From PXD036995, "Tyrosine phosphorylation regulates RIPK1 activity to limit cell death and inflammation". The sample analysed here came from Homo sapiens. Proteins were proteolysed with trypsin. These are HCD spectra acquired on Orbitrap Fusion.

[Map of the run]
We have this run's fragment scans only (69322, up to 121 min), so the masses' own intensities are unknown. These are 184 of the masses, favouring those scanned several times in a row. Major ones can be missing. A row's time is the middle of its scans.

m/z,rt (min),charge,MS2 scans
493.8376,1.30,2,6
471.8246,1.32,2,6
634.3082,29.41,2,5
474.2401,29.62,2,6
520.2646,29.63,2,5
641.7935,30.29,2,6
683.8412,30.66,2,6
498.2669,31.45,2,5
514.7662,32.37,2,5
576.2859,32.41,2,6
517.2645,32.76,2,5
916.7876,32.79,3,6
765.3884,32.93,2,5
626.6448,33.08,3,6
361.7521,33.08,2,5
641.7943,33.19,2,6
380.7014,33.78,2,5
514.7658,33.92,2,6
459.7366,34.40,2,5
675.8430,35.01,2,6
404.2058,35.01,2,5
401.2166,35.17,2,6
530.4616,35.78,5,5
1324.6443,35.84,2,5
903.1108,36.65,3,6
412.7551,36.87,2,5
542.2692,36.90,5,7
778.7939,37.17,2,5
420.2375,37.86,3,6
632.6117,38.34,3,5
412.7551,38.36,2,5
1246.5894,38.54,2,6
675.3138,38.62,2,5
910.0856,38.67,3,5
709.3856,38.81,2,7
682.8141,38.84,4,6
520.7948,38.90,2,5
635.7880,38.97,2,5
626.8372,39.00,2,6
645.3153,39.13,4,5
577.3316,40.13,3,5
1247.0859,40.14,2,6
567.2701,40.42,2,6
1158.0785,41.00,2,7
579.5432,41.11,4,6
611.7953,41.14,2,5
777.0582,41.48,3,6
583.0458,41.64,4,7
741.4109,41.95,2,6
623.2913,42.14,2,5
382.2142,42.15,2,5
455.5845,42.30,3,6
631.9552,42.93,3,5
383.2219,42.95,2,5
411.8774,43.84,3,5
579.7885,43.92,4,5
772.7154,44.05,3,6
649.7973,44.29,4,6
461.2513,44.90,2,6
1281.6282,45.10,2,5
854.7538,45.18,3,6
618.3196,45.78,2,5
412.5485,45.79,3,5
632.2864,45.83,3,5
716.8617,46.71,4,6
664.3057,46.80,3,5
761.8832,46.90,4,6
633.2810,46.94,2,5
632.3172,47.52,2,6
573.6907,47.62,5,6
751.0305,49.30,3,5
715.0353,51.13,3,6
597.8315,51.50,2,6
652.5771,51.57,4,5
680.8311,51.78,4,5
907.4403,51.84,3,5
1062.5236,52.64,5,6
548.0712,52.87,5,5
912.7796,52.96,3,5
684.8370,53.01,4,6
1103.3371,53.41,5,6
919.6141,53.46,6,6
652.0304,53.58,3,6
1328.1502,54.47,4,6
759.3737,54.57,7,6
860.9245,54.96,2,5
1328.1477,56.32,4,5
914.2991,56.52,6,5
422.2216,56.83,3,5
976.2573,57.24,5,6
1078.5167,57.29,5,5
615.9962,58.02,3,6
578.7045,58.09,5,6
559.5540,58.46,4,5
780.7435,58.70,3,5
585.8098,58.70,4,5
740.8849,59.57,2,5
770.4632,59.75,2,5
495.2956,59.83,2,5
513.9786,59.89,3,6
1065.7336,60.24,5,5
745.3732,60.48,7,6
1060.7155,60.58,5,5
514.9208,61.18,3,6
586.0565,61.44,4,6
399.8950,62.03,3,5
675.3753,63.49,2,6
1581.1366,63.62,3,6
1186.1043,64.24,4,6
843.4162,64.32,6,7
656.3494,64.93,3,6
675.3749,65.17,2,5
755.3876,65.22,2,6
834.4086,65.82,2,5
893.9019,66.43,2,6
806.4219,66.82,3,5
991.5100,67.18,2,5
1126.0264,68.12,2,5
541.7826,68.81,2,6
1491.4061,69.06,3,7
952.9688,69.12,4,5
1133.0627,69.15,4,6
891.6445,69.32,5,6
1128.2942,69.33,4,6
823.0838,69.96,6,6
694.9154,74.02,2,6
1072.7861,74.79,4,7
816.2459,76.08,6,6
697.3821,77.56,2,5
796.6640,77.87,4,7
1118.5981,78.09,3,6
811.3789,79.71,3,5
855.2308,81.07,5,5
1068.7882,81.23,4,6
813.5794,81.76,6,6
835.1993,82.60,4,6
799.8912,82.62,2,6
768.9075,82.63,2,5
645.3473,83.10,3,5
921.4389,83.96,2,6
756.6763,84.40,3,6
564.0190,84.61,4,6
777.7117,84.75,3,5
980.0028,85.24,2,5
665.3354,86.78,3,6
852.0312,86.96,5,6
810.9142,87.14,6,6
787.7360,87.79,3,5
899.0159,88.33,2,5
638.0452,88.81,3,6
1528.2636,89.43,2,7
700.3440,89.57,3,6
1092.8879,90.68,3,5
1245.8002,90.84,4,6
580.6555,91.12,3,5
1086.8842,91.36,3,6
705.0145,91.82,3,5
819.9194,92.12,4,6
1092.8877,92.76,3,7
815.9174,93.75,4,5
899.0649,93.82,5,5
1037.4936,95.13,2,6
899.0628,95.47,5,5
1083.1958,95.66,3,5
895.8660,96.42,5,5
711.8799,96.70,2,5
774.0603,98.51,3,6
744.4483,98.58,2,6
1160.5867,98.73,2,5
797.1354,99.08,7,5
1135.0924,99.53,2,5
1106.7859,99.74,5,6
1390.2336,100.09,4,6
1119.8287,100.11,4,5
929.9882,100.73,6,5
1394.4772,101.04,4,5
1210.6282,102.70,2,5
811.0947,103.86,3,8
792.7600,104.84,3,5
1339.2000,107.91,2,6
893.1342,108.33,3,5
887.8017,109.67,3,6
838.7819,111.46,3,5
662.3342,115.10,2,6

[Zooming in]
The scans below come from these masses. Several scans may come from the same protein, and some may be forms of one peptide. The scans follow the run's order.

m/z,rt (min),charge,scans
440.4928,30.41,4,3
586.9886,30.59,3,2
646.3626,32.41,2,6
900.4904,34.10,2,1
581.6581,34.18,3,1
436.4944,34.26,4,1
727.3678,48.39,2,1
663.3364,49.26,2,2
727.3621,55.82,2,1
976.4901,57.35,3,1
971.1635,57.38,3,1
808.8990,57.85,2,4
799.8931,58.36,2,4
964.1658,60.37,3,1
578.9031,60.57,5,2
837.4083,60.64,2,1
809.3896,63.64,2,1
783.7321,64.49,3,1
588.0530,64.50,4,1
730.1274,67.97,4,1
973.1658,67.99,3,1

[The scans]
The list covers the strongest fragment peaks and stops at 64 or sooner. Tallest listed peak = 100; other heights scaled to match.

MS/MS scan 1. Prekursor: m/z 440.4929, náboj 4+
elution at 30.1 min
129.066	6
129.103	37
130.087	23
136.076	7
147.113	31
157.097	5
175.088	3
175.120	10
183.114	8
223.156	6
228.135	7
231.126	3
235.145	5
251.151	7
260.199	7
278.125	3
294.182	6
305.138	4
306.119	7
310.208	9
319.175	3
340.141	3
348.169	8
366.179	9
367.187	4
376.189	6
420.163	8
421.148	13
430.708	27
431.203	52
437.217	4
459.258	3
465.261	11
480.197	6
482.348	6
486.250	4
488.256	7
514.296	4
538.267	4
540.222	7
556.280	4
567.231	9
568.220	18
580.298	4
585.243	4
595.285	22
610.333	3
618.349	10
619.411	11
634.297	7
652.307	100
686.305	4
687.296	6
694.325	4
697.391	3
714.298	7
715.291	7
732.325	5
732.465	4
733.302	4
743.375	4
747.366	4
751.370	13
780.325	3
Explained peaks: {"129.10": "y1-H2O", "130.09": "y1-NH3", "147.11": "y1", "223.16": "a2", "251.15": "b2", "348.17": "b3-H2O", "366.18": "b3", "465.26": "y11+++", "486.25": "y3", "488.26": "b8++", "697.39": "y11++"}
Possible sequences:
#1 HLDPIRENLGKHW(ox)K - less likely, 30%
#2 HLDPIRENLGKH(ox)WK - less likely, 10%
Source protein: Receptor-interacting serine/threonine-protein kinase 1 (RIPK1, Q13546), if the peptide is right

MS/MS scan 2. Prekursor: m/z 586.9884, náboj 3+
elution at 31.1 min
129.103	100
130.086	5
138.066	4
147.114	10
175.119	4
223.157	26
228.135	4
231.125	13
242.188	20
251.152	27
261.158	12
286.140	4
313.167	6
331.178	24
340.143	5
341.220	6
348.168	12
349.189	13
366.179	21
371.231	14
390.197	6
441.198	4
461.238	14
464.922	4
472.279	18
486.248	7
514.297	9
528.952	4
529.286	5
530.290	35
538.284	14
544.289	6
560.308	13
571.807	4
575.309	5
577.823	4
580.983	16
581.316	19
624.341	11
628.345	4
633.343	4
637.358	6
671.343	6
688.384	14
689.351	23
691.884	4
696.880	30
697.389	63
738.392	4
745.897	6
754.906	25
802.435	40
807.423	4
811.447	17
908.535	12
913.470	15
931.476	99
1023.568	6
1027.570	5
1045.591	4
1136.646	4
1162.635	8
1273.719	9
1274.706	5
Explained peaks: {"129.10": "y1-H2O", "130.09": "y1-NH3", "147.11": "y1", "223.16": "a2", "251.15": "b2", "331.18": "y2-H2O", "348.17": "b3-H2O", "349.19": "y2", "366.18": "b3", "486.25": "y3", "580.98": "precursor-H2O+++", "581.32": "precursor-NH3+++", "637.36": "b11++", "688.38": "y11-H2O++", "696.88": "b12-H2O++", "697.39": "y11++", "745.90": "y12-H2O++", "754.91": "y12++", "811.45": "y13++", "1273.72": "b11"}
Possible sequences:
#1 HLDPIRENLGKHW(ox)K - about even, 40%
Source protein: Receptor-interacting serine/threonine-protein kinase 1 (RIPK1, Q13546), if the peptide is right

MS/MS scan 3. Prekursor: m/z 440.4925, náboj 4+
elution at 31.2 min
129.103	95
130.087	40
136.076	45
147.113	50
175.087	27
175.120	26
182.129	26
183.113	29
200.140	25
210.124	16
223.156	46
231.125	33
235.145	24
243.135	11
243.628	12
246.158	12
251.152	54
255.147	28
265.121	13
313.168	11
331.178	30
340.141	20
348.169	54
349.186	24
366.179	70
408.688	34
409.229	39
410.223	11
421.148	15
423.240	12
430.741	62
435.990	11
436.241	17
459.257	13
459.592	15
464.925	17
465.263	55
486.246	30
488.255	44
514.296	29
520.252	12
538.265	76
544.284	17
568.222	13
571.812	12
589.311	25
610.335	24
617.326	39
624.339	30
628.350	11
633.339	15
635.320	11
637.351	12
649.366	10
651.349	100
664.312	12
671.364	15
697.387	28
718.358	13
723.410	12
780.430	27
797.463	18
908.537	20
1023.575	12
Explained peaks: {"129.10": "y1-H2O", "130.09": "y1-NH3", "147.11": "y1", "223.16": "a2", "243.63": "y3++", "251.15": "b2", "331.18": "y2-H2O", "348.17": "b3-H2O", "349.19": "y2", "366.18": "b3", "435.99": "precursor-H2O++++", "436.24": "precursor-NH3++++", "465.26": "y11+++", "486.25": "y3", "488.26": "b8++", "610.34": "int. PIREN", "628.35": "b11-H2O++", "637.35": "b11++", "671.36": "y5", "697.39": "y11++"}
Possible sequences:
#1 HLDPIRENLGKHW(ox)K - more likely than not, 75%
Source protein: Receptor-interacting serine/threonine-protein kinase 1 (RIPK1, Q13546), if the peptide is right

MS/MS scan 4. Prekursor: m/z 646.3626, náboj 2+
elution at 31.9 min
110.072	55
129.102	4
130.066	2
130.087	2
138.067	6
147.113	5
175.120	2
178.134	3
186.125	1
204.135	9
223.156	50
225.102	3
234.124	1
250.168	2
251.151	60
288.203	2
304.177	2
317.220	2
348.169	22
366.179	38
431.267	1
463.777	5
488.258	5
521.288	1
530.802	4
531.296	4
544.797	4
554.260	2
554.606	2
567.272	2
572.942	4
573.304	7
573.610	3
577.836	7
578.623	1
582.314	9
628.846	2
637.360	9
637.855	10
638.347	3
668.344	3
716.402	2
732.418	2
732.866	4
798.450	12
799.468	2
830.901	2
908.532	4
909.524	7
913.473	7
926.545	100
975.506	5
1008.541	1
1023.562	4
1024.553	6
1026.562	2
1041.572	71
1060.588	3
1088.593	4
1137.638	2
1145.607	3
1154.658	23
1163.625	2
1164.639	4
Explained peaks: {"110.07": "immonium H", "129.10": "y1-H2O", "130.09": "y1-NH3", "147.11": "y1", "186.13": "y2-H2O", "204.14": "y2", "223.16": "a2", "251.15": "b2", "317.22": "y3", "348.17": "b3-H2O", "366.18": "b3", "431.27": "y4", "463.78": "y8++", "488.26": "b8++", "521.29": "y9++", "544.80": "b9++", "573.30": "b10++", "577.84": "y10++", "637.36": "precursor-H2O++", "637.86": "precursor-NH3++", "716.40": "y6", "732.42": "b6", "908.53": "y8-H2O", "909.52": "y8-NH3", "926.55": "y8", "975.51": "b8", "1023.56": "y9-H2O", "1024.55": "y9-NH3", "1041.57": "y9", "1060.59": "a9", "1088.59": "b9", "1137.64": "y10-NH3", "1145.61": "b10", "1154.66": "y10"}
Possible sequences:
#1 HLDPIRENLGK - almost certain, 99%
Source protein: Receptor-interacting serine/threonine-protein kinase 1 (RIPK1, Q13546)

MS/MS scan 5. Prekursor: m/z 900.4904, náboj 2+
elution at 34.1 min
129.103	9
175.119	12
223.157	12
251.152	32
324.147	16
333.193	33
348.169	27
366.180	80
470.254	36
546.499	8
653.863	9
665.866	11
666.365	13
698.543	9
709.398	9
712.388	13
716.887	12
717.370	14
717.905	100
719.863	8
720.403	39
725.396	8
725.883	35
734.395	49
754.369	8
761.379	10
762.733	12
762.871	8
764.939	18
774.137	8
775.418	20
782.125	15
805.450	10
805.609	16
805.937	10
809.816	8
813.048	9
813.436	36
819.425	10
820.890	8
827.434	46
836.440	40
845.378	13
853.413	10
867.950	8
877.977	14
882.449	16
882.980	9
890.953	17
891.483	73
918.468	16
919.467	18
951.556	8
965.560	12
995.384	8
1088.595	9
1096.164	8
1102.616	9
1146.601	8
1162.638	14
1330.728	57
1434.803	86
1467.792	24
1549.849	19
Explained peaks: {"129.10": "y1-H2O", "223.16": "a2", "251.15": "b2", "324.15": "int. HW", "333.19": "y2", "348.17": "b3-H2O", "366.18": "b3", "470.25": "y3", "665.87": "b11++", "666.37": "b11++ 13C", "709.40": "y11-NH3++", "712.39": "y5", "717.91": "y11++", "725.40": "b12-H2O++", "725.88": "b12-NH3++", "734.40": "b12++", "775.42": "y12++", "827.43": "b13++", "891.48": "precursor-H2O++", "1088.60": "b9", "1330.73": "b11", "1434.80": "y11", "1467.79": "b12", "1549.85": "y12"}
Possible sequences:
#1 HLDPIRENLGK(cam)HWK - about even, 40%
Source protein: Receptor-interacting serine/threonine-protein kinase 1 (RIPK1, Q13546), if the peptide is right

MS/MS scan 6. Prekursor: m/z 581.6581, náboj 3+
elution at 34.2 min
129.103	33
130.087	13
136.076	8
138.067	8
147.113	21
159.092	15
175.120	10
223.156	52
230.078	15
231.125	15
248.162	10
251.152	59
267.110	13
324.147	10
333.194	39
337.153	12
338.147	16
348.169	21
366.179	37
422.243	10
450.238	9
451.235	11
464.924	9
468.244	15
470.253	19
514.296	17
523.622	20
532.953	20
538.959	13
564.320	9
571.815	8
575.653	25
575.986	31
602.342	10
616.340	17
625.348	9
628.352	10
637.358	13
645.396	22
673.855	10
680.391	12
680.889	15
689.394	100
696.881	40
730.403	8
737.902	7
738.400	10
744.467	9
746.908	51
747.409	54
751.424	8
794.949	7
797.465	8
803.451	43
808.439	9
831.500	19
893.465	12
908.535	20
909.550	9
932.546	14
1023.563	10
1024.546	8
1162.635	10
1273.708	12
Against scan 4, this peptide measures about 451.24 Da heavier. Recurring here: that scan's b2, b3 and y1. Shifted by that mass, divided by the ion's charge: scan 4's y8++ to 689.39 (y11++ here), y9++ to 746.91 (y12++ here), y10++ to 803.45 (y13++ here).
Explained peaks: {"129.10": "y1-H2O", "130.09": "y1-NH3", "147.11": "y1", "159.09": "immonium W", "223.16": "a2", "251.15": "b2", "324.15": "int. HW", "333.19": "y2", "348.17": "b3-H2O", "366.18": "b3", "470.25": "y3", "575.65": "precursor-H2O+++", "575.99": "precursor-NH3+++", "628.35": "b11-H2O++", "637.36": "b11++", "680.39": "y11-H2O++", "680.89": "y11-H2O++ 13C", "689.39": "y11++", "696.88": "b12-H2O++", "737.90": "y12-H2O++", "738.40": "y12-NH3++", "746.91": "y12++", "747.41": "y12++ 13C", "751.42": "y6-NH3", "803.45": "y13++", "1273.71": "b11"}
Possible sequences:
#1 HLDPIRENLGKHWK - highly likely, 90%
Source protein: Receptor-interacting serine/threonine-protein kinase 1 (RIPK1, Q13546)

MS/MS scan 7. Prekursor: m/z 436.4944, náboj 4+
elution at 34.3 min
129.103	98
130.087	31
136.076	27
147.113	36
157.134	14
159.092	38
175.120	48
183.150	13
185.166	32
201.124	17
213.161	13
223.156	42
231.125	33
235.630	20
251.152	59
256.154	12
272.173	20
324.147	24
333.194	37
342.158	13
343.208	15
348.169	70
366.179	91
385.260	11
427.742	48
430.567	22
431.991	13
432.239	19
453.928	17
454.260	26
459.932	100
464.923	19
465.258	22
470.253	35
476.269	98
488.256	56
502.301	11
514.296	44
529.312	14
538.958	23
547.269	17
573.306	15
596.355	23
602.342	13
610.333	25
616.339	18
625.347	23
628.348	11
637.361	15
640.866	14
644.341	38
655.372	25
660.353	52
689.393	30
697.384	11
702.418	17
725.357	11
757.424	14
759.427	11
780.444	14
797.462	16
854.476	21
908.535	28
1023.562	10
The same neutral mass as scan 6, at another charge and at about the same time. Recurring here: scan 6's b2, b3, b11++, y1, y2, y3 and y11++.
Explained peaks: {"129.10": "y1-H2O", "130.09": "y1-NH3", "147.11": "y1", "159.09": "immonium W", "223.16": "a2", "235.63": "y3++", "251.15": "b2", "324.15": "int. HW", "333.19": "y2", "348.17": "b3-H2O", "366.18": "b3", "431.99": "precursor-H2O++++", "432.24": "precursor-NH3++++", "459.93": "y11+++", "470.25": "y3", "488.26": "b8++", "573.31": "b10++", "610.33": "int. PIREN", "628.35": "b11-H2O++", "637.36": "b11++", "640.87": "y10++", "655.37": "y5", "689.39": "y11++"}
Possible sequences:
#1 HLDPIRENLGKHWK - almost certain, 99%
Source protein: Receptor-interacting serine/threonine-protein kinase 1 (RIPK1, Q13546)

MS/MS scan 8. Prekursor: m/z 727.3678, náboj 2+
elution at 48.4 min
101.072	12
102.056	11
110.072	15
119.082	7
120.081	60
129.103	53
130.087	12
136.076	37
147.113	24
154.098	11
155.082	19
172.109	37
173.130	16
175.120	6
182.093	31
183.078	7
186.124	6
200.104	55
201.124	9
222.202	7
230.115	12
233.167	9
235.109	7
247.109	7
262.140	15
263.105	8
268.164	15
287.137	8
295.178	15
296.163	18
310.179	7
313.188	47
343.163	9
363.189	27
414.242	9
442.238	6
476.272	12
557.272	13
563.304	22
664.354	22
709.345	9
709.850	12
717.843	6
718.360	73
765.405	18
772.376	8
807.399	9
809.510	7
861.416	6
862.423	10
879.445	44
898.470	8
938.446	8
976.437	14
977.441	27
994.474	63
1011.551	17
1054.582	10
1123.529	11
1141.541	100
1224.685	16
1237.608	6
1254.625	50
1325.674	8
Explained peaks: {"101.07": "a1", "120.08": "immonium F", "129.10": "y1-H2O", "130.09": "y1-NH3", "147.11": "y1", "172.11": "a2", "173.13": "int. SL-CO", "182.09": "b2-H2O", "183.08": "b2-NH3", "200.10": "b2", "201.12": "int. SL", "235.11": "int. FD-CO", "262.14": "y2", "263.11": "int. FD", "295.18": "b3-H2O", "296.16": "b3-NH3", "313.19": "b3", "363.19": "y3", "476.27": "y4", "557.27": "b5-H2O", "563.30": "y5", "664.35": "y6", "718.36": "precursor-H2O++", "765.41": "y7", "862.42": "y8-NH3", "879.45": "y8", "977.44": "y9-NH3", "994.47": "y9", "1123.53": "y10-H2O", "1141.54": "y10", "1237.61": "y11-NH3", "1254.63": "y11", "1325.67": "y12"}
Possible sequences:
#1 QAIFDNTTSLTDK - almost certain, 99%
Source protein: Receptor-interacting serine/threonine-protein kinase 1 (RIPK1, Q13546)

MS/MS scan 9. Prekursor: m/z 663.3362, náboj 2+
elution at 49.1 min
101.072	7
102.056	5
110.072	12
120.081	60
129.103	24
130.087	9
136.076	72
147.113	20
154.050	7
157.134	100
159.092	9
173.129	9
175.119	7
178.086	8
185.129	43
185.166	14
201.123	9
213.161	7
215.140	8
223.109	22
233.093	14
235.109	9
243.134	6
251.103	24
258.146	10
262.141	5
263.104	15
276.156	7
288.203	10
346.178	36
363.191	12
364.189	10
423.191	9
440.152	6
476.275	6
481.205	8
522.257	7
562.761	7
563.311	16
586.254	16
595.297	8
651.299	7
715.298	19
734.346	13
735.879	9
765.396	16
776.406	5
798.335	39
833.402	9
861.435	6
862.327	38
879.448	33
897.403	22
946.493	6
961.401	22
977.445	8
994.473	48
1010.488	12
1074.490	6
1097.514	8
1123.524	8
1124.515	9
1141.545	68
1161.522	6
Against scan 8, this peptide measures about 128.06 Da lighter. Recurring here: that scan's y2, y3, y4, y5, y7, y8, y9 and y10. Shifted by that mass: that scan's b3 to 185.13 (b2 here).
Explained peaks: {"120.08": "immonium F", "129.10": "y1-H2O", "130.09": "y1-NH3", "147.11": "y1", "157.13": "a2", "173.13": "int. SL-CO", "185.13": "b2", "201.12": "int. SL", "215.14": "int. LT", "235.11": "int. FD-CO", "262.14": "y2", "263.10": "int. FD", "363.19": "y3", "476.28": "y4", "562.76": "y10-NH3++", "563.31": "y5", "765.40": "y7", "861.44": "y8-H2O", "879.45": "y8", "977.45": "y9-NH3", "994.47": "y9", "1123.52": "y10-H2O", "1124.52": "y10-NH3", "1141.55": "y10"}
Possible sequences:
#1 AIFDNTTSLTDK - almost certain, 99%
Source protein: Receptor-interacting serine/threonine-protein kinase 1 (RIPK1, Q13546)

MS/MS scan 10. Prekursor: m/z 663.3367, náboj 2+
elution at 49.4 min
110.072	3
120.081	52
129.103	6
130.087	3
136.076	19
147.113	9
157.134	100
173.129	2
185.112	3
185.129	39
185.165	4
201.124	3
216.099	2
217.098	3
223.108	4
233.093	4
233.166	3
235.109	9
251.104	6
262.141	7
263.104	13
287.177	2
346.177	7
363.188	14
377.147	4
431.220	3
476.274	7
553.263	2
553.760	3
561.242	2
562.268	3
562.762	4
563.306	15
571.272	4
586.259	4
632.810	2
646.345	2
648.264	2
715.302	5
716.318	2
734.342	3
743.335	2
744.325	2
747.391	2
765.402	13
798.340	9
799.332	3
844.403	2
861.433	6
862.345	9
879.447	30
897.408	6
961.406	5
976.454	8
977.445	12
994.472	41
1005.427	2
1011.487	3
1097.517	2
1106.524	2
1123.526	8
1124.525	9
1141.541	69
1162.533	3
Same precursor as scan 9 and at about the same time. The peaks in common include that scan's y2, y3, y4, y5, y7, y8, y9 and y10.
Explained peaks: {"120.08": "immonium F", "129.10": "y1-H2O", "130.09": "y1-NH3", "147.11": "y1", "157.13": "a2", "173.13": "int. SL-CO", "185.13": "b2", "201.12": "int. SL", "216.10": "int. NT", "235.11": "int. FD-CO", "262.14": "y2", "263.10": "int. FD", "363.19": "y3", "377.15": "int. FDN", "431.22": "y8-H2O++", "476.27": "y4", "562.27": "y10-H2O++", "562.76": "y10-NH3++", "563.31": "y5", "571.27": "y10++", "646.35": "y6-H2O", "747.39": "y7-H2O", "765.40": "y7", "861.43": "y8-H2O", "879.45": "y8", "976.45": "y9-H2O", "977.45": "y9-NH3", "994.47": "y9", "1123.53": "y10-H2O", "1124.53": "y10-NH3", "1141.54": "y10", "1162.53": "b11-NH3"}
Possible sequences:
#1 AIFDNTTSLTDK - almost certain, 99%
Source protein: Receptor-interacting serine/threonine-protein kinase 1 (RIPK1, Q13546)

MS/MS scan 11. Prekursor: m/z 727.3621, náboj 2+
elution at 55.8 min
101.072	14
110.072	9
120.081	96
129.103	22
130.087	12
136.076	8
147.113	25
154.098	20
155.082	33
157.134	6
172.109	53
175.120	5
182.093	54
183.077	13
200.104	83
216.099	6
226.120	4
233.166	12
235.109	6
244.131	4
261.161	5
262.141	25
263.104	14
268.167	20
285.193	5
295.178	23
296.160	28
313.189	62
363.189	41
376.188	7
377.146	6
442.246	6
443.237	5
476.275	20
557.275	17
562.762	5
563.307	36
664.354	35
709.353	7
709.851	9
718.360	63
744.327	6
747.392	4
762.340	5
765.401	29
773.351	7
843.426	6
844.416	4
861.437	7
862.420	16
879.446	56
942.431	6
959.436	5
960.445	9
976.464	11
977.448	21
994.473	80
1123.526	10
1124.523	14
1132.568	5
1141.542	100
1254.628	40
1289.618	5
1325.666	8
Same precursor as scan 8, but 7 min later. Recurring here: that scan's y5, y6, y7, y8, y9, y10, y11 and y12.
Explained peaks: {"101.07": "a1", "120.08": "immonium F", "129.10": "y1-H2O", "130.09": "y1-NH3", "147.11": "y1", "172.11": "a2", "182.09": "b2-H2O", "183.08": "b2-NH3", "200.10": "b2", "216.10": "int. NT", "233.17": "int. IF-CO", "235.11": "int. FD-CO", "244.13": "y2-H2O", "261.16": "int. IF", "262.14": "y2", "263.10": "int. FD", "285.19": "a3", "295.18": "b3-H2O", "296.16": "b3-NH3", "313.19": "b3", "363.19": "y3", "376.19": "int. IFD", "377.15": "int. FDN", "442.25": "b4-H2O", "476.28": "y4", "557.28": "b5-H2O", "562.76": "y10-NH3++", "563.31": "y5", "664.35": "y6", "718.36": "precursor-H2O++", "747.39": "y7-H2O", "765.40": "y7", "773.35": "b7-NH3", "861.44": "y8-H2O", "862.42": "y8-NH3", "879.45": "y8", "960.45": "b9-H2O", "976.46": "y9-H2O", "977.45": "y9-NH3", "994.47": "y9", "1123.53": "y10-H2O", "1124.52": "y10-NH3", "1141.54": "y10", "1254.63": "y11", "1289.62": "b12-H2O", "1325.67": "y12"}
Possible sequences:
#1 QAIFDNTTSLTDK - almost certain, 99%
Source protein: Receptor-interacting serine/threonine-protein kinase 1 (RIPK1, Q13546)

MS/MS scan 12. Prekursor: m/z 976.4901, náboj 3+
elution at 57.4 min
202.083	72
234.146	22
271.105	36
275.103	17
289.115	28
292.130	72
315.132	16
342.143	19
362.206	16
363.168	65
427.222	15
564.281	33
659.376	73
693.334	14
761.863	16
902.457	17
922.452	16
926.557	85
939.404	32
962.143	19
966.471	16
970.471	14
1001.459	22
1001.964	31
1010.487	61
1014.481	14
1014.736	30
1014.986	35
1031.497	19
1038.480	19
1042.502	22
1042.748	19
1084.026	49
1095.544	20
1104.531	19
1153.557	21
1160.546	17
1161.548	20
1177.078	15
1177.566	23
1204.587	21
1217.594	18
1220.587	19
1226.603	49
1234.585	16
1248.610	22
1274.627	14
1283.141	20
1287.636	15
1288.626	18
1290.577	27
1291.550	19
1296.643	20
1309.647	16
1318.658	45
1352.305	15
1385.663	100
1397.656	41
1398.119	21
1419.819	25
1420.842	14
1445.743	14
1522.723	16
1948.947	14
Explained peaks: {"275.10": "b2-NH3", "292.13": "b2", "363.17": "b3", "926.56": "y8", "970.47": "precursor-H2O+++", "1001.46": "b17++", "1001.96": "b17++ 13C", "1095.54": "y19++", "1217.59": "y21-H2O++", "1226.60": "y21++", "1274.63": "y22-NH3++", "1283.14": "y22++", "1309.65": "y23-H2O++", "1318.66": "y23++", "1419.82": "y12"}
Possible sequences:
#1 YQAIFDNTTSLTDKHLDPIRENLGK, carrying a potassium ion in place of a proton (+37.956 Da) at an undetermined site - about even, 40%
Source protein: Receptor-interacting serine/threonine-protein kinase 1 (RIPK1, Q13546), if the peptide is right

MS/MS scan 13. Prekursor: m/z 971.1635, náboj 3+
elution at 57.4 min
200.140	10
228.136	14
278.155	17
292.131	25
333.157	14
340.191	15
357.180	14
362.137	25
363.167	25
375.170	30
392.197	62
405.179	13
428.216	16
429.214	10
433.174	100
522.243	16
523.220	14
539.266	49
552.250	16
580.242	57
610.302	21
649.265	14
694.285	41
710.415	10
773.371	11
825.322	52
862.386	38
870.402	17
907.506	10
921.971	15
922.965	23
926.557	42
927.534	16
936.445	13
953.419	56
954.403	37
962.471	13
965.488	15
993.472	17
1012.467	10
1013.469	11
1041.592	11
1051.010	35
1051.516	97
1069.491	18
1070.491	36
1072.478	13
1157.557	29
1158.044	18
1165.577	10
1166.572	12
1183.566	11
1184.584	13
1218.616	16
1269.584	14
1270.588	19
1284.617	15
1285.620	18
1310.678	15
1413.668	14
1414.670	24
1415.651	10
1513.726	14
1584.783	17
Explained peaks: {"292.13": "b2", "363.17": "b3", "710.42": "y12++", "870.40": "b15-H2O++", "926.56": "y8", "965.49": "precursor-NH3+++", "993.47": "b17++", "1218.62": "y21++", "1310.68": "y23++"}
Possible sequences:
#1 YQAIFDNTTSLTDKHLDPIRENLGK with a sodium ion in place of a proton (+21.982 Da); the site is not settled - about even, 40%
Source protein: Receptor-interacting serine/threonine-protein kinase 1 (RIPK1, Q13546), if the peptide is right

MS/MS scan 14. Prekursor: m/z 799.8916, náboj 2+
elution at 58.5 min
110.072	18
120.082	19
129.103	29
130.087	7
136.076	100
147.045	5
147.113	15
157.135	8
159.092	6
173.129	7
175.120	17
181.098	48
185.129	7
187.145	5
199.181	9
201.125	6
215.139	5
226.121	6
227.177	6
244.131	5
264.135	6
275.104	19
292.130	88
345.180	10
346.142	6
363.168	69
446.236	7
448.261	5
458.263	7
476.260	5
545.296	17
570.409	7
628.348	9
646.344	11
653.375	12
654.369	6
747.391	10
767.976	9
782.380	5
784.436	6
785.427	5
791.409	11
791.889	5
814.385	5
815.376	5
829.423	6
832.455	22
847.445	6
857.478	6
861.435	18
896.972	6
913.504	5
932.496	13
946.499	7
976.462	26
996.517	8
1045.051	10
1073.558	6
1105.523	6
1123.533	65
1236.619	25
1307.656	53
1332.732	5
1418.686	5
Explained peaks: {"120.08": "immonium F", "129.10": "y1-H2O", "130.09": "y1-NH3", "136.08": "immonium Y", "147.11": "y1", "157.14": "int. AI-CO", "173.13": "int. SL-CO", "185.13": "int. AI", "187.15": "int. LT-CO", "201.13": "int. SL", "215.14": "int. LT", "226.12": "y2-H2O", "244.13": "y2", "264.14": "a2", "275.10": "b2-NH3", "292.13": "b2", "345.18": "y3", "346.14": "b3-NH3", "363.17": "b3", "458.26": "y4", "545.30": "y5", "646.34": "y6", "747.39": "y7", "861.44": "y8", "976.46": "y9", "1105.52": "y10-H2O", "1123.53": "y10", "1236.62": "y11", "1307.66": "y12", "1418.69": "y13-NH3"}
Possible sequences:
#1 YQAIFDNTTSLTD(-h2o)K - highly likely, 85%
#2 YQAIFDNTTSLT(-h2o)DK - less likely, 5%
Source protein: Receptor-interacting serine/threonine-protein kinase 1 (RIPK1, Q13546)

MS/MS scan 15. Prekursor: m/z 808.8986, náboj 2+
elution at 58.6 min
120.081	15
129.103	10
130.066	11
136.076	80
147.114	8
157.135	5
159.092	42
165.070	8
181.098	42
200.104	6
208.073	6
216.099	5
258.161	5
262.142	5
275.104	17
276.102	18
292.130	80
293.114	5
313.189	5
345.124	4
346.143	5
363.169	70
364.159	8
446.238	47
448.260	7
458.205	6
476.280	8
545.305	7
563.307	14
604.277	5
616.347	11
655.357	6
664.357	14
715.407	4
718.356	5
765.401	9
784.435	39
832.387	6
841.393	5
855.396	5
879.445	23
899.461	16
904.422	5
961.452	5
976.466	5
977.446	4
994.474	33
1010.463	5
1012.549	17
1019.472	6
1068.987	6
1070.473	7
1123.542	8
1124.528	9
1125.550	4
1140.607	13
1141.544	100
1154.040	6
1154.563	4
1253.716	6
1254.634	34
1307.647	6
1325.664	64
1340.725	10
Against scan 14, the neutral mass is about 18.01 Da heavier. Recurring here: scan 14's b2, b3 and y1. Moved by the same mass: that scan's y2 to 262.14, y5 to 563.31, y6 to 664.36, y7 to 765.40, y8 to 879.45.
Explained peaks: {"120.08": "immonium F", "129.10": "y1-H2O", "136.08": "immonium Y", "147.11": "y1", "200.10": "int. QA", "216.10": "int. NT", "262.14": "y2", "275.10": "b2-NH3", "292.13": "b2", "313.19": "int. QAI", "346.14": "b3-NH3", "363.17": "b3", "563.31": "y5", "664.36": "y6", "718.36": "y13-H2O++", "765.40": "y7", "879.45": "y8", "976.47": "y9-H2O", "977.45": "y9-NH3", "994.47": "y9", "1123.54": "y10-H2O", "1141.54": "y10", "1254.63": "y11", "1307.65": "y12-H2O", "1325.66": "y12"}
Possible sequences:
#1 YQAIFDNTTSLTDK - almost certain, 99%
Source protein: Receptor-interacting serine/threonine-protein kinase 1 (RIPK1, Q13546)

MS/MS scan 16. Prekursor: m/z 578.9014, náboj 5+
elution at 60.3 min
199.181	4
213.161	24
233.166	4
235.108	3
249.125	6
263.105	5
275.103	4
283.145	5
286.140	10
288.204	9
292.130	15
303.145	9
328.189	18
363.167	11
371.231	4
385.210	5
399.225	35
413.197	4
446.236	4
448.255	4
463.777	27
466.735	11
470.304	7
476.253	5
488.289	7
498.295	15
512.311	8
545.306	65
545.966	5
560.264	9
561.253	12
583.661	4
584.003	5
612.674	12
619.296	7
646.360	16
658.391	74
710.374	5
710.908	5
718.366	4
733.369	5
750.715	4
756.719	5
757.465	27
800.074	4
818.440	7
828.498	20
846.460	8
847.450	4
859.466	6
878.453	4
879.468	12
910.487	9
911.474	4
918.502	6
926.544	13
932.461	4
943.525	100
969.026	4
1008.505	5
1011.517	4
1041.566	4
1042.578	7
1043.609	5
Compared with scan 4, this peptide measures about 1598.76 Da heavier. Recurring here: that scan's y8, y8++ and y9.
Explained peaks: {"275.10": "b2-NH3", "292.13": "b2", "363.17": "b3", "448.26": "a4", "463.78": "y8++", "476.25": "b4", "545.97": "y14+++", "583.66": "y15+++", "612.67": "y16+++", "646.36": "y11++", "756.72": "y20+++", "818.44": "y14++", "918.50": "y16++", "926.54": "y8", "969.03": "y17++", "1041.57": "y9"}
Possible sequences:
#1 YQAIFDN(deam)TTSLTDKHLDPIRENLGK - more likely than not, 70%
#2 YQAIFDNTTSLTDKHLDPIRENLGK with an M+1 precursor - less likely, 25%
Source protein: Receptor-interacting serine/threonine-protein kinase 1 (RIPK1, Q13546)

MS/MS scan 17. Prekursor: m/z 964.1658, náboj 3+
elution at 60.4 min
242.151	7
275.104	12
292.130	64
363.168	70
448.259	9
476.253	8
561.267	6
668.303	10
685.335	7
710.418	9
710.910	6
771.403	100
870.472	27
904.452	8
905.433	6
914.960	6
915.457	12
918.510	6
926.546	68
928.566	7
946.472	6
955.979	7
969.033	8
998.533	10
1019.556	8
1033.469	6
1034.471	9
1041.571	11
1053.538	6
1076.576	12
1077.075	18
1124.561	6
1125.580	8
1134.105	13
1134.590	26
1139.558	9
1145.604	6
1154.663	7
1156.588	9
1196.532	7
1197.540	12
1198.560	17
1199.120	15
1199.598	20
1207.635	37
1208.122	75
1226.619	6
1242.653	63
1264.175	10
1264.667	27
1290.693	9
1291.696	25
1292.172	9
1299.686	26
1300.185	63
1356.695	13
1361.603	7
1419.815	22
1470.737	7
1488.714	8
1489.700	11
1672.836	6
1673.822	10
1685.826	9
Relative to scan 4, the neutral mass is about 1598.76 Da heavier. Recurring here: that scan's y8, y9 and y10.
Explained peaks: {"275.10": "b2-NH3", "292.13": "b2", "363.17": "b3", "448.26": "a4", "476.25": "b4", "710.42": "y12++", "918.51": "y16++", "926.55": "y8", "969.03": "y17++", "1019.56": "y18++", "1041.57": "y9", "1077.08": "y19++", "1125.58": "y20-H2O++", "1134.59": "y20++", "1154.66": "y10", "1199.12": "y21-H2O++", "1199.60": "y21-NH3++", "1208.12": "y21++", "1264.67": "y22++", "1300.19": "y23++", "1419.82": "y12"}
Possible sequences:
#1 YQAIFDN(deam)TTSLTDKHLDPIRENLGK - highly likely, 95%
Source protein: Receptor-interacting serine/threonine-protein kinase 1 (RIPK1, Q13546)

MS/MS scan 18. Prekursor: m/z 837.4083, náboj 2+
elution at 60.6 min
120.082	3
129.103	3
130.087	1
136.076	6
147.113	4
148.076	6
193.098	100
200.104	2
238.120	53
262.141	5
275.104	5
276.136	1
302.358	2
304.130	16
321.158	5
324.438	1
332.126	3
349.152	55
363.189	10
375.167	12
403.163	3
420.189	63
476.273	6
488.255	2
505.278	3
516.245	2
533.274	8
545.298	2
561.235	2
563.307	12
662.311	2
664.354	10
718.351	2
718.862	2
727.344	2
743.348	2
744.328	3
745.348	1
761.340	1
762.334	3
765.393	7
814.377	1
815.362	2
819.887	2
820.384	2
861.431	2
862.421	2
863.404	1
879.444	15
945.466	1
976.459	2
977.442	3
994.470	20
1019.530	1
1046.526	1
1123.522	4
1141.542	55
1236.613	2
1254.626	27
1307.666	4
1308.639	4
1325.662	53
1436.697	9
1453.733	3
Compared with scan 15, this peptide measures about 57.02 Da heavier. Recurring here: that scan's y2, y5, y6, y8, y9, y10, y11 and y12. Shifted by that mass: that scan's b2 to 349.15, b3 to 420.19.
Explained peaks: {"120.08": "immonium F", "129.10": "y1-H2O", "130.09": "y1-NH3", "136.08": "immonium Y", "147.11": "y1", "193.10": "a1", "200.10": "int. QA", "262.14": "y2", "321.16": "a2", "332.13": "b2-NH3", "349.15": "b2", "363.19": "y3", "403.16": "b3-NH3", "420.19": "b3", "476.27": "y4", "505.28": "a4", "516.25": "b4-NH3", "533.27": "b4", "545.30": "y5-H2O", "563.31": "y5", "664.35": "y6", "861.43": "y8-H2O", "862.42": "y8-NH3", "879.44": "y8", "976.46": "y9-H2O", "977.44": "y9-NH3", "994.47": "y9", "1123.52": "y10-H2O", "1141.54": "y10", "1236.61": "y11-H2O", "1254.63": "y11", "1308.64": "y12-NH3", "1325.66": "y12", "1436.70": "y13-NH3", "1453.73": "y13"}
Possible sequences:
#1 (cam)-YQAIFDNTTSLTDK - about even, 60%
Source protein: Receptor-interacting serine/threonine-protein kinase 1 (RIPK1, Q13546), if the peptide is right

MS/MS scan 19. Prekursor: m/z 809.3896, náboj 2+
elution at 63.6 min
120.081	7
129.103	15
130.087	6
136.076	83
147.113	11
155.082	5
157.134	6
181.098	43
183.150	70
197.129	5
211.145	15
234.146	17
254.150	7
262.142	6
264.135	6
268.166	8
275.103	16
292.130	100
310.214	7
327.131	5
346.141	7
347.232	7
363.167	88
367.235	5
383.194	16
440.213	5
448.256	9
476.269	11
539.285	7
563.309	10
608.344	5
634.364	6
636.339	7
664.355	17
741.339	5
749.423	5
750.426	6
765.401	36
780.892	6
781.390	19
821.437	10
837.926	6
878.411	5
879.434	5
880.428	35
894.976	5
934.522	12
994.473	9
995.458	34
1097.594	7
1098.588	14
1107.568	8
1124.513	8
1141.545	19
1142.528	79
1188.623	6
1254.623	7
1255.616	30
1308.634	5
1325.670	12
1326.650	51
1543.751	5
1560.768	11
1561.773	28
Against scan 15, this peptide measures about 0.98 Da heavier. Recurring here: scan 15's b2, b3, y1, y2, y5, y6 and y7. Moved by the same mass: scan 15's y8 to 880.43, y9 to 995.46, y10 to 1142.53, y11 to 1255.62, y12 to 1326.65.
Explained peaks: {"120.08": "immonium F", "129.10": "y1-H2O", "130.09": "y1-NH3", "136.08": "immonium Y", "147.11": "y1", "262.14": "y2", "264.14": "a2", "275.10": "b2-NH3", "292.13": "b2", "346.14": "b3-NH3", "363.17": "b3", "476.27": "y4", "563.31": "y5", "664.36": "y6", "765.40": "y7", "880.43": "y8", "995.46": "y9", "1124.51": "y10-H2O", "1142.53": "y10", "1255.62": "y11", "1308.63": "y12-H2O", "1326.65": "y12"}
Possible sequences:
#1 YQAIFDN(deam)TTSLTDK - almost certain, 99%
Source protein: Receptor-interacting serine/threonine-protein kinase 1 (RIPK1, Q13546)

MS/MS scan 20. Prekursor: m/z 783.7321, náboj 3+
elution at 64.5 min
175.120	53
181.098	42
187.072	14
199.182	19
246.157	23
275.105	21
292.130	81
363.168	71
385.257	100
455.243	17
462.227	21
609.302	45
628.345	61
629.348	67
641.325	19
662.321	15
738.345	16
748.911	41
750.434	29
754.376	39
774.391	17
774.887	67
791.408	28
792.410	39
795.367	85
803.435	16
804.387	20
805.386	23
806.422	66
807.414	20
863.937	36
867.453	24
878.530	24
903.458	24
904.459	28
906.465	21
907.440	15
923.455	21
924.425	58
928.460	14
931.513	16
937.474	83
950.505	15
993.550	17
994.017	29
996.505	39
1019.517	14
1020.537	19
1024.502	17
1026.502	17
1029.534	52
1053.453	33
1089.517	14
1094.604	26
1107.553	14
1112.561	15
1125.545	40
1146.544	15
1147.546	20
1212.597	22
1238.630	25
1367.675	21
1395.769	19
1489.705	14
Relative to scan 17, the neutral mass is about 541.30 Da lighter. The peaks in common include scan 17's b2 and b3. Moved by the same mass, divided by the ion's charge: scan 17's y12 to 878.53 (y7 here), y18++ to 748.91 (y13++ here), y19++ to 806.42 (y14++ here), y20++ to 863.94 (y15++ here), y21++ to 937.47 (y16++ here).
Explained peaks: {"175.12": "y1", "275.11": "b2-NH3", "292.13": "b2", "363.17": "b3", "385.26": "y3", "738.35": "b6", "748.91": "y13++", "750.43": "y6", "806.42": "y14++", "863.94": "y15++", "878.53": "y7", "928.46": "y16-H2O++", "937.47": "y16++", "993.55": "y8", "994.02": "y17++", "1020.54": "y18-H2O++", "1029.53": "y18++", "1094.60": "y9", "1395.77": "y12"}
Possible sequences:
#1 YQAIFDN(deam)TTSLTDKHLDPIR - almost certain, 99%
Source protein: Receptor-interacting serine/threonine-protein kinase 1 (RIPK1, Q13546)

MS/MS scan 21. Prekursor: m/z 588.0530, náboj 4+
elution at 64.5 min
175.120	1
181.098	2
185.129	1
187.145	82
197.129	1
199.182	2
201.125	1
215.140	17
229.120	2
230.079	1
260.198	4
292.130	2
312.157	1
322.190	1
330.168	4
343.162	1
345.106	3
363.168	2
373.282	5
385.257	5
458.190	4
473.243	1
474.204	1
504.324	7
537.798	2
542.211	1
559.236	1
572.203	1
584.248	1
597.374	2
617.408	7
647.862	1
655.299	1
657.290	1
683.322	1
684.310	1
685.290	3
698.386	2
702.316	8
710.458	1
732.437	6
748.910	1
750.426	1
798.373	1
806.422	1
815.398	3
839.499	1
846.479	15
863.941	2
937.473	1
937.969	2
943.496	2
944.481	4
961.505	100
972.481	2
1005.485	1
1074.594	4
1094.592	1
The same neutral mass as scan 20, in a different charge state and at about the same time. Shared peaks include that scan's y1, y3, y6, y9, y13++, y14++, y15++ and y16++.
Explained peaks: {"175.12": "y1", "292.13": "b2", "363.17": "b3", "385.26": "y3", "647.86": "y11++", "698.39": "y12++", "748.91": "y13++", "750.43": "y6", "806.42": "y14++", "863.94": "y15++", "937.47": "y16++", "937.97": "y16++ 13C", "1094.59": "y9"}
Possible sequences:
#1 YQAIFDN(deam)TTSLTDKHLDPIR - highly likely, 90%
Source protein: Receptor-interacting serine/threonine-protein kinase 1 (RIPK1, Q13546)

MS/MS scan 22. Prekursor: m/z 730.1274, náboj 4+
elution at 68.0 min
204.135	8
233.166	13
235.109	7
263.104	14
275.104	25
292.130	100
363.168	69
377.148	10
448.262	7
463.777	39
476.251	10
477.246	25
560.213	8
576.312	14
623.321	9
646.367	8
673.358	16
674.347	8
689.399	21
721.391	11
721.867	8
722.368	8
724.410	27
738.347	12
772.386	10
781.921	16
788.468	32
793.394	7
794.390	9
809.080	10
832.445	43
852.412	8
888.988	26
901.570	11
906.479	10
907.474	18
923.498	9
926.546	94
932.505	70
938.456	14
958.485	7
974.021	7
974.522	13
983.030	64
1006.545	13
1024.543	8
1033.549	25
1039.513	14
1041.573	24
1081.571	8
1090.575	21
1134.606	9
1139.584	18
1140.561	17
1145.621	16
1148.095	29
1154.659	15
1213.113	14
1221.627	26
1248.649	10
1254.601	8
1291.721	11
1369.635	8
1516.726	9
Relative to scan 17, the neutral mass is about 27.00 Da heavier. The peaks in common include scan 17's b2, b3, b4, y8, y9 and y10. Shifted by that mass, divided by the ion's charge: scan 17's y19++ to 1090.58, y20++ to 1148.10, y21++ to 1221.63.
Explained peaks: {"204.14": "y2", "235.11": "int. FD-CO", "263.10": "int. FD", "275.10": "b2-NH3", "292.13": "b2", "363.17": "b3", "377.15": "int. FDN", "463.78": "y8++", "476.25": "b4", "623.32": "b5", "646.37": "y11++", "724.41": "y12++", "738.35": "b6", "781.92": "y13++", "832.45": "y14++", "888.99": "y15++", "923.50": "y16-H2O++", "926.55": "y8", "932.51": "y16++", "974.02": "y17-H2O++", "974.52": "y17-NH3++", "983.03": "y17++", "1024.54": "y9-NH3", "1033.55": "y18++", "1041.57": "y9", "1081.57": "y19-H2O++", "1090.58": "y19++", "1139.58": "y20-NH3++", "1148.10": "y20++", "1154.66": "y10", "1213.11": "y21-NH3++", "1221.63": "y21++", "1254.60": "b11", "1291.72": "y11"}
Possible sequences:
#1 YQAIFDNTTSLTDK(fo)HLDPIRENLGK - highly likely, 90%
Source protein: Receptor-interacting serine/threonine-protein kinase 1 (RIPK1, Q13546)

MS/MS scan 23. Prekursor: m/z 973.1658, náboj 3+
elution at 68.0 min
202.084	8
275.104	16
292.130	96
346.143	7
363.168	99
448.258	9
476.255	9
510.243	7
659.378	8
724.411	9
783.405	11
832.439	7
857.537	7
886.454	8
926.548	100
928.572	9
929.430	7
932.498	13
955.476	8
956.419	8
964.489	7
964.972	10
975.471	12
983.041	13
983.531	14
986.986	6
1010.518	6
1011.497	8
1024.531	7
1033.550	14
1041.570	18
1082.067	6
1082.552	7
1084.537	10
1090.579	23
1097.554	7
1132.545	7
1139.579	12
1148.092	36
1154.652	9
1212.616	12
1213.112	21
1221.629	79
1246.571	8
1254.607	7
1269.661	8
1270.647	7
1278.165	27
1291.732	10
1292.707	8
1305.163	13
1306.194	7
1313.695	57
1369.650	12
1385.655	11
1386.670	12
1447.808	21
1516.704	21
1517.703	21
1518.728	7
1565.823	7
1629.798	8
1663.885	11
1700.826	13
Same neutral mass as scan 22, at another charge and at about the same time. Shared peaks include that scan's y12++, y14++, y16++, y17++, y18++, y19++, y20++ and y21++.
Explained peaks: {"275.10": "b2-NH3", "292.13": "b2", "346.14": "b3-NH3", "363.17": "b3", "448.26": "a4", "476.26": "b4", "724.41": "y12++", "832.44": "y14++", "926.55": "y8", "932.50": "y16++", "983.04": "y17++", "1024.53": "y9-NH3", "1033.55": "y18++", "1041.57": "y9", "1082.07": "y19-NH3++", "1090.58": "y19++", "1139.58": "y20-NH3++", "1148.09": "y20++", "1154.65": "y10", "1212.62": "y21-H2O++", "1213.11": "y21-NH3++", "1221.63": "y21++", "1254.61": "b11", "1269.66": "y22-NH3++", "1278.17": "y22++", "1291.73": "y11", "1305.16": "y23-NH3++", "1313.70": "y23++", "1447.81": "y12", "1663.89": "y14"}
Possible sequences:
#1 YQAIFDNTTSLTDK(fo)HLDPIRENLGK - highly likely, 90%
Source protein: Receptor-interacting serine/threonine-protein kinase 1 (RIPK1, Q13546)

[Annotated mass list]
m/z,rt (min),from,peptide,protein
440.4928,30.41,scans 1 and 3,HLDPIRENLGKHW(ox)K (uncertain),"RIPK1, if the peptide is right"
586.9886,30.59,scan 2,HLDPIRENLGKHW(ox)K (only a guess),"RIPK1, if the peptide is right"
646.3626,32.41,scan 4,HLDPIRENLGK,RIPK1
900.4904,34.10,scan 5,HLDPIRENLGK(cam)HWK (only a guess),"RIPK1, if the peptide is right"
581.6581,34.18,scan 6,HLDPIRENLGKHWK,RIPK1
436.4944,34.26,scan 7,HLDPIRENLGKHWK,RIPK1
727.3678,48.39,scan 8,QAIFDNTTSLTDK,RIPK1
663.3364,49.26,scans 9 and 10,AIFDNTTSLTDK,RIPK1
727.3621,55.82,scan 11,QAIFDNTTSLTDK,RIPK1
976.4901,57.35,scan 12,"YQAIFDNTTSLTDKHLDPIRENLGK plus a potassium ion in place of a proton (+37.956 Da), site not determined (only a guess)","RIPK1, if the peptide is right"
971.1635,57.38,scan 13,YQAIFDNTTSLTDKHLDPIRENLGK with a sodium ion in place of a proton (+21.982 Da); the site is not settled (only a guess),"RIPK1, if the peptide is right"
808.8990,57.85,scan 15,YQAIFDNTTSLTDK,RIPK1
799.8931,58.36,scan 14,YQAIFDNTTSLTD(-h2o)K (site uncertain),RIPK1
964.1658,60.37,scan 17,YQAIFDN(deam)TTSLTDKHLDPIRENLGK,RIPK1
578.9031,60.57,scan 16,YQAIFDN(deam)TTSLTDKHLDPIRENLGK (uncertain),RIPK1
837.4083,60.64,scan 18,(cam)-YQAIFDNTTSLTDK (uncertain),"RIPK1, if the peptide is right"
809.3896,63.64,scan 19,YQAIFDN(deam)TTSLTDK,RIPK1
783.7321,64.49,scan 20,YQAIFDN(deam)TTSLTDKHLDPIR,RIPK1
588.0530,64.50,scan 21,YQAIFDN(deam)TTSLTDKHLDPIR,RIPK1
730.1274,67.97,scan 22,YQAIFDNTTSLTDK(fo)HLDPIRENLGK,RIPK1
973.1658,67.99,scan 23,YQAIFDNTTSLTDK(fo)HLDPIRENLGK,RIPK1

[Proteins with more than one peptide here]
- Scans 4, 6, 7, 8, 9, 10, 11, 14, 15, 16, 17, 19, 20, 21, 22 and 23: 7 peptides of Receptor-interacting serine/threonine-protein kinase 1 (RIPK1, Q13546). These scans cover residues 572-599 of its 671 residues. Scans 1, 2, 3, 5, 12, 13 and 18 may belong here too.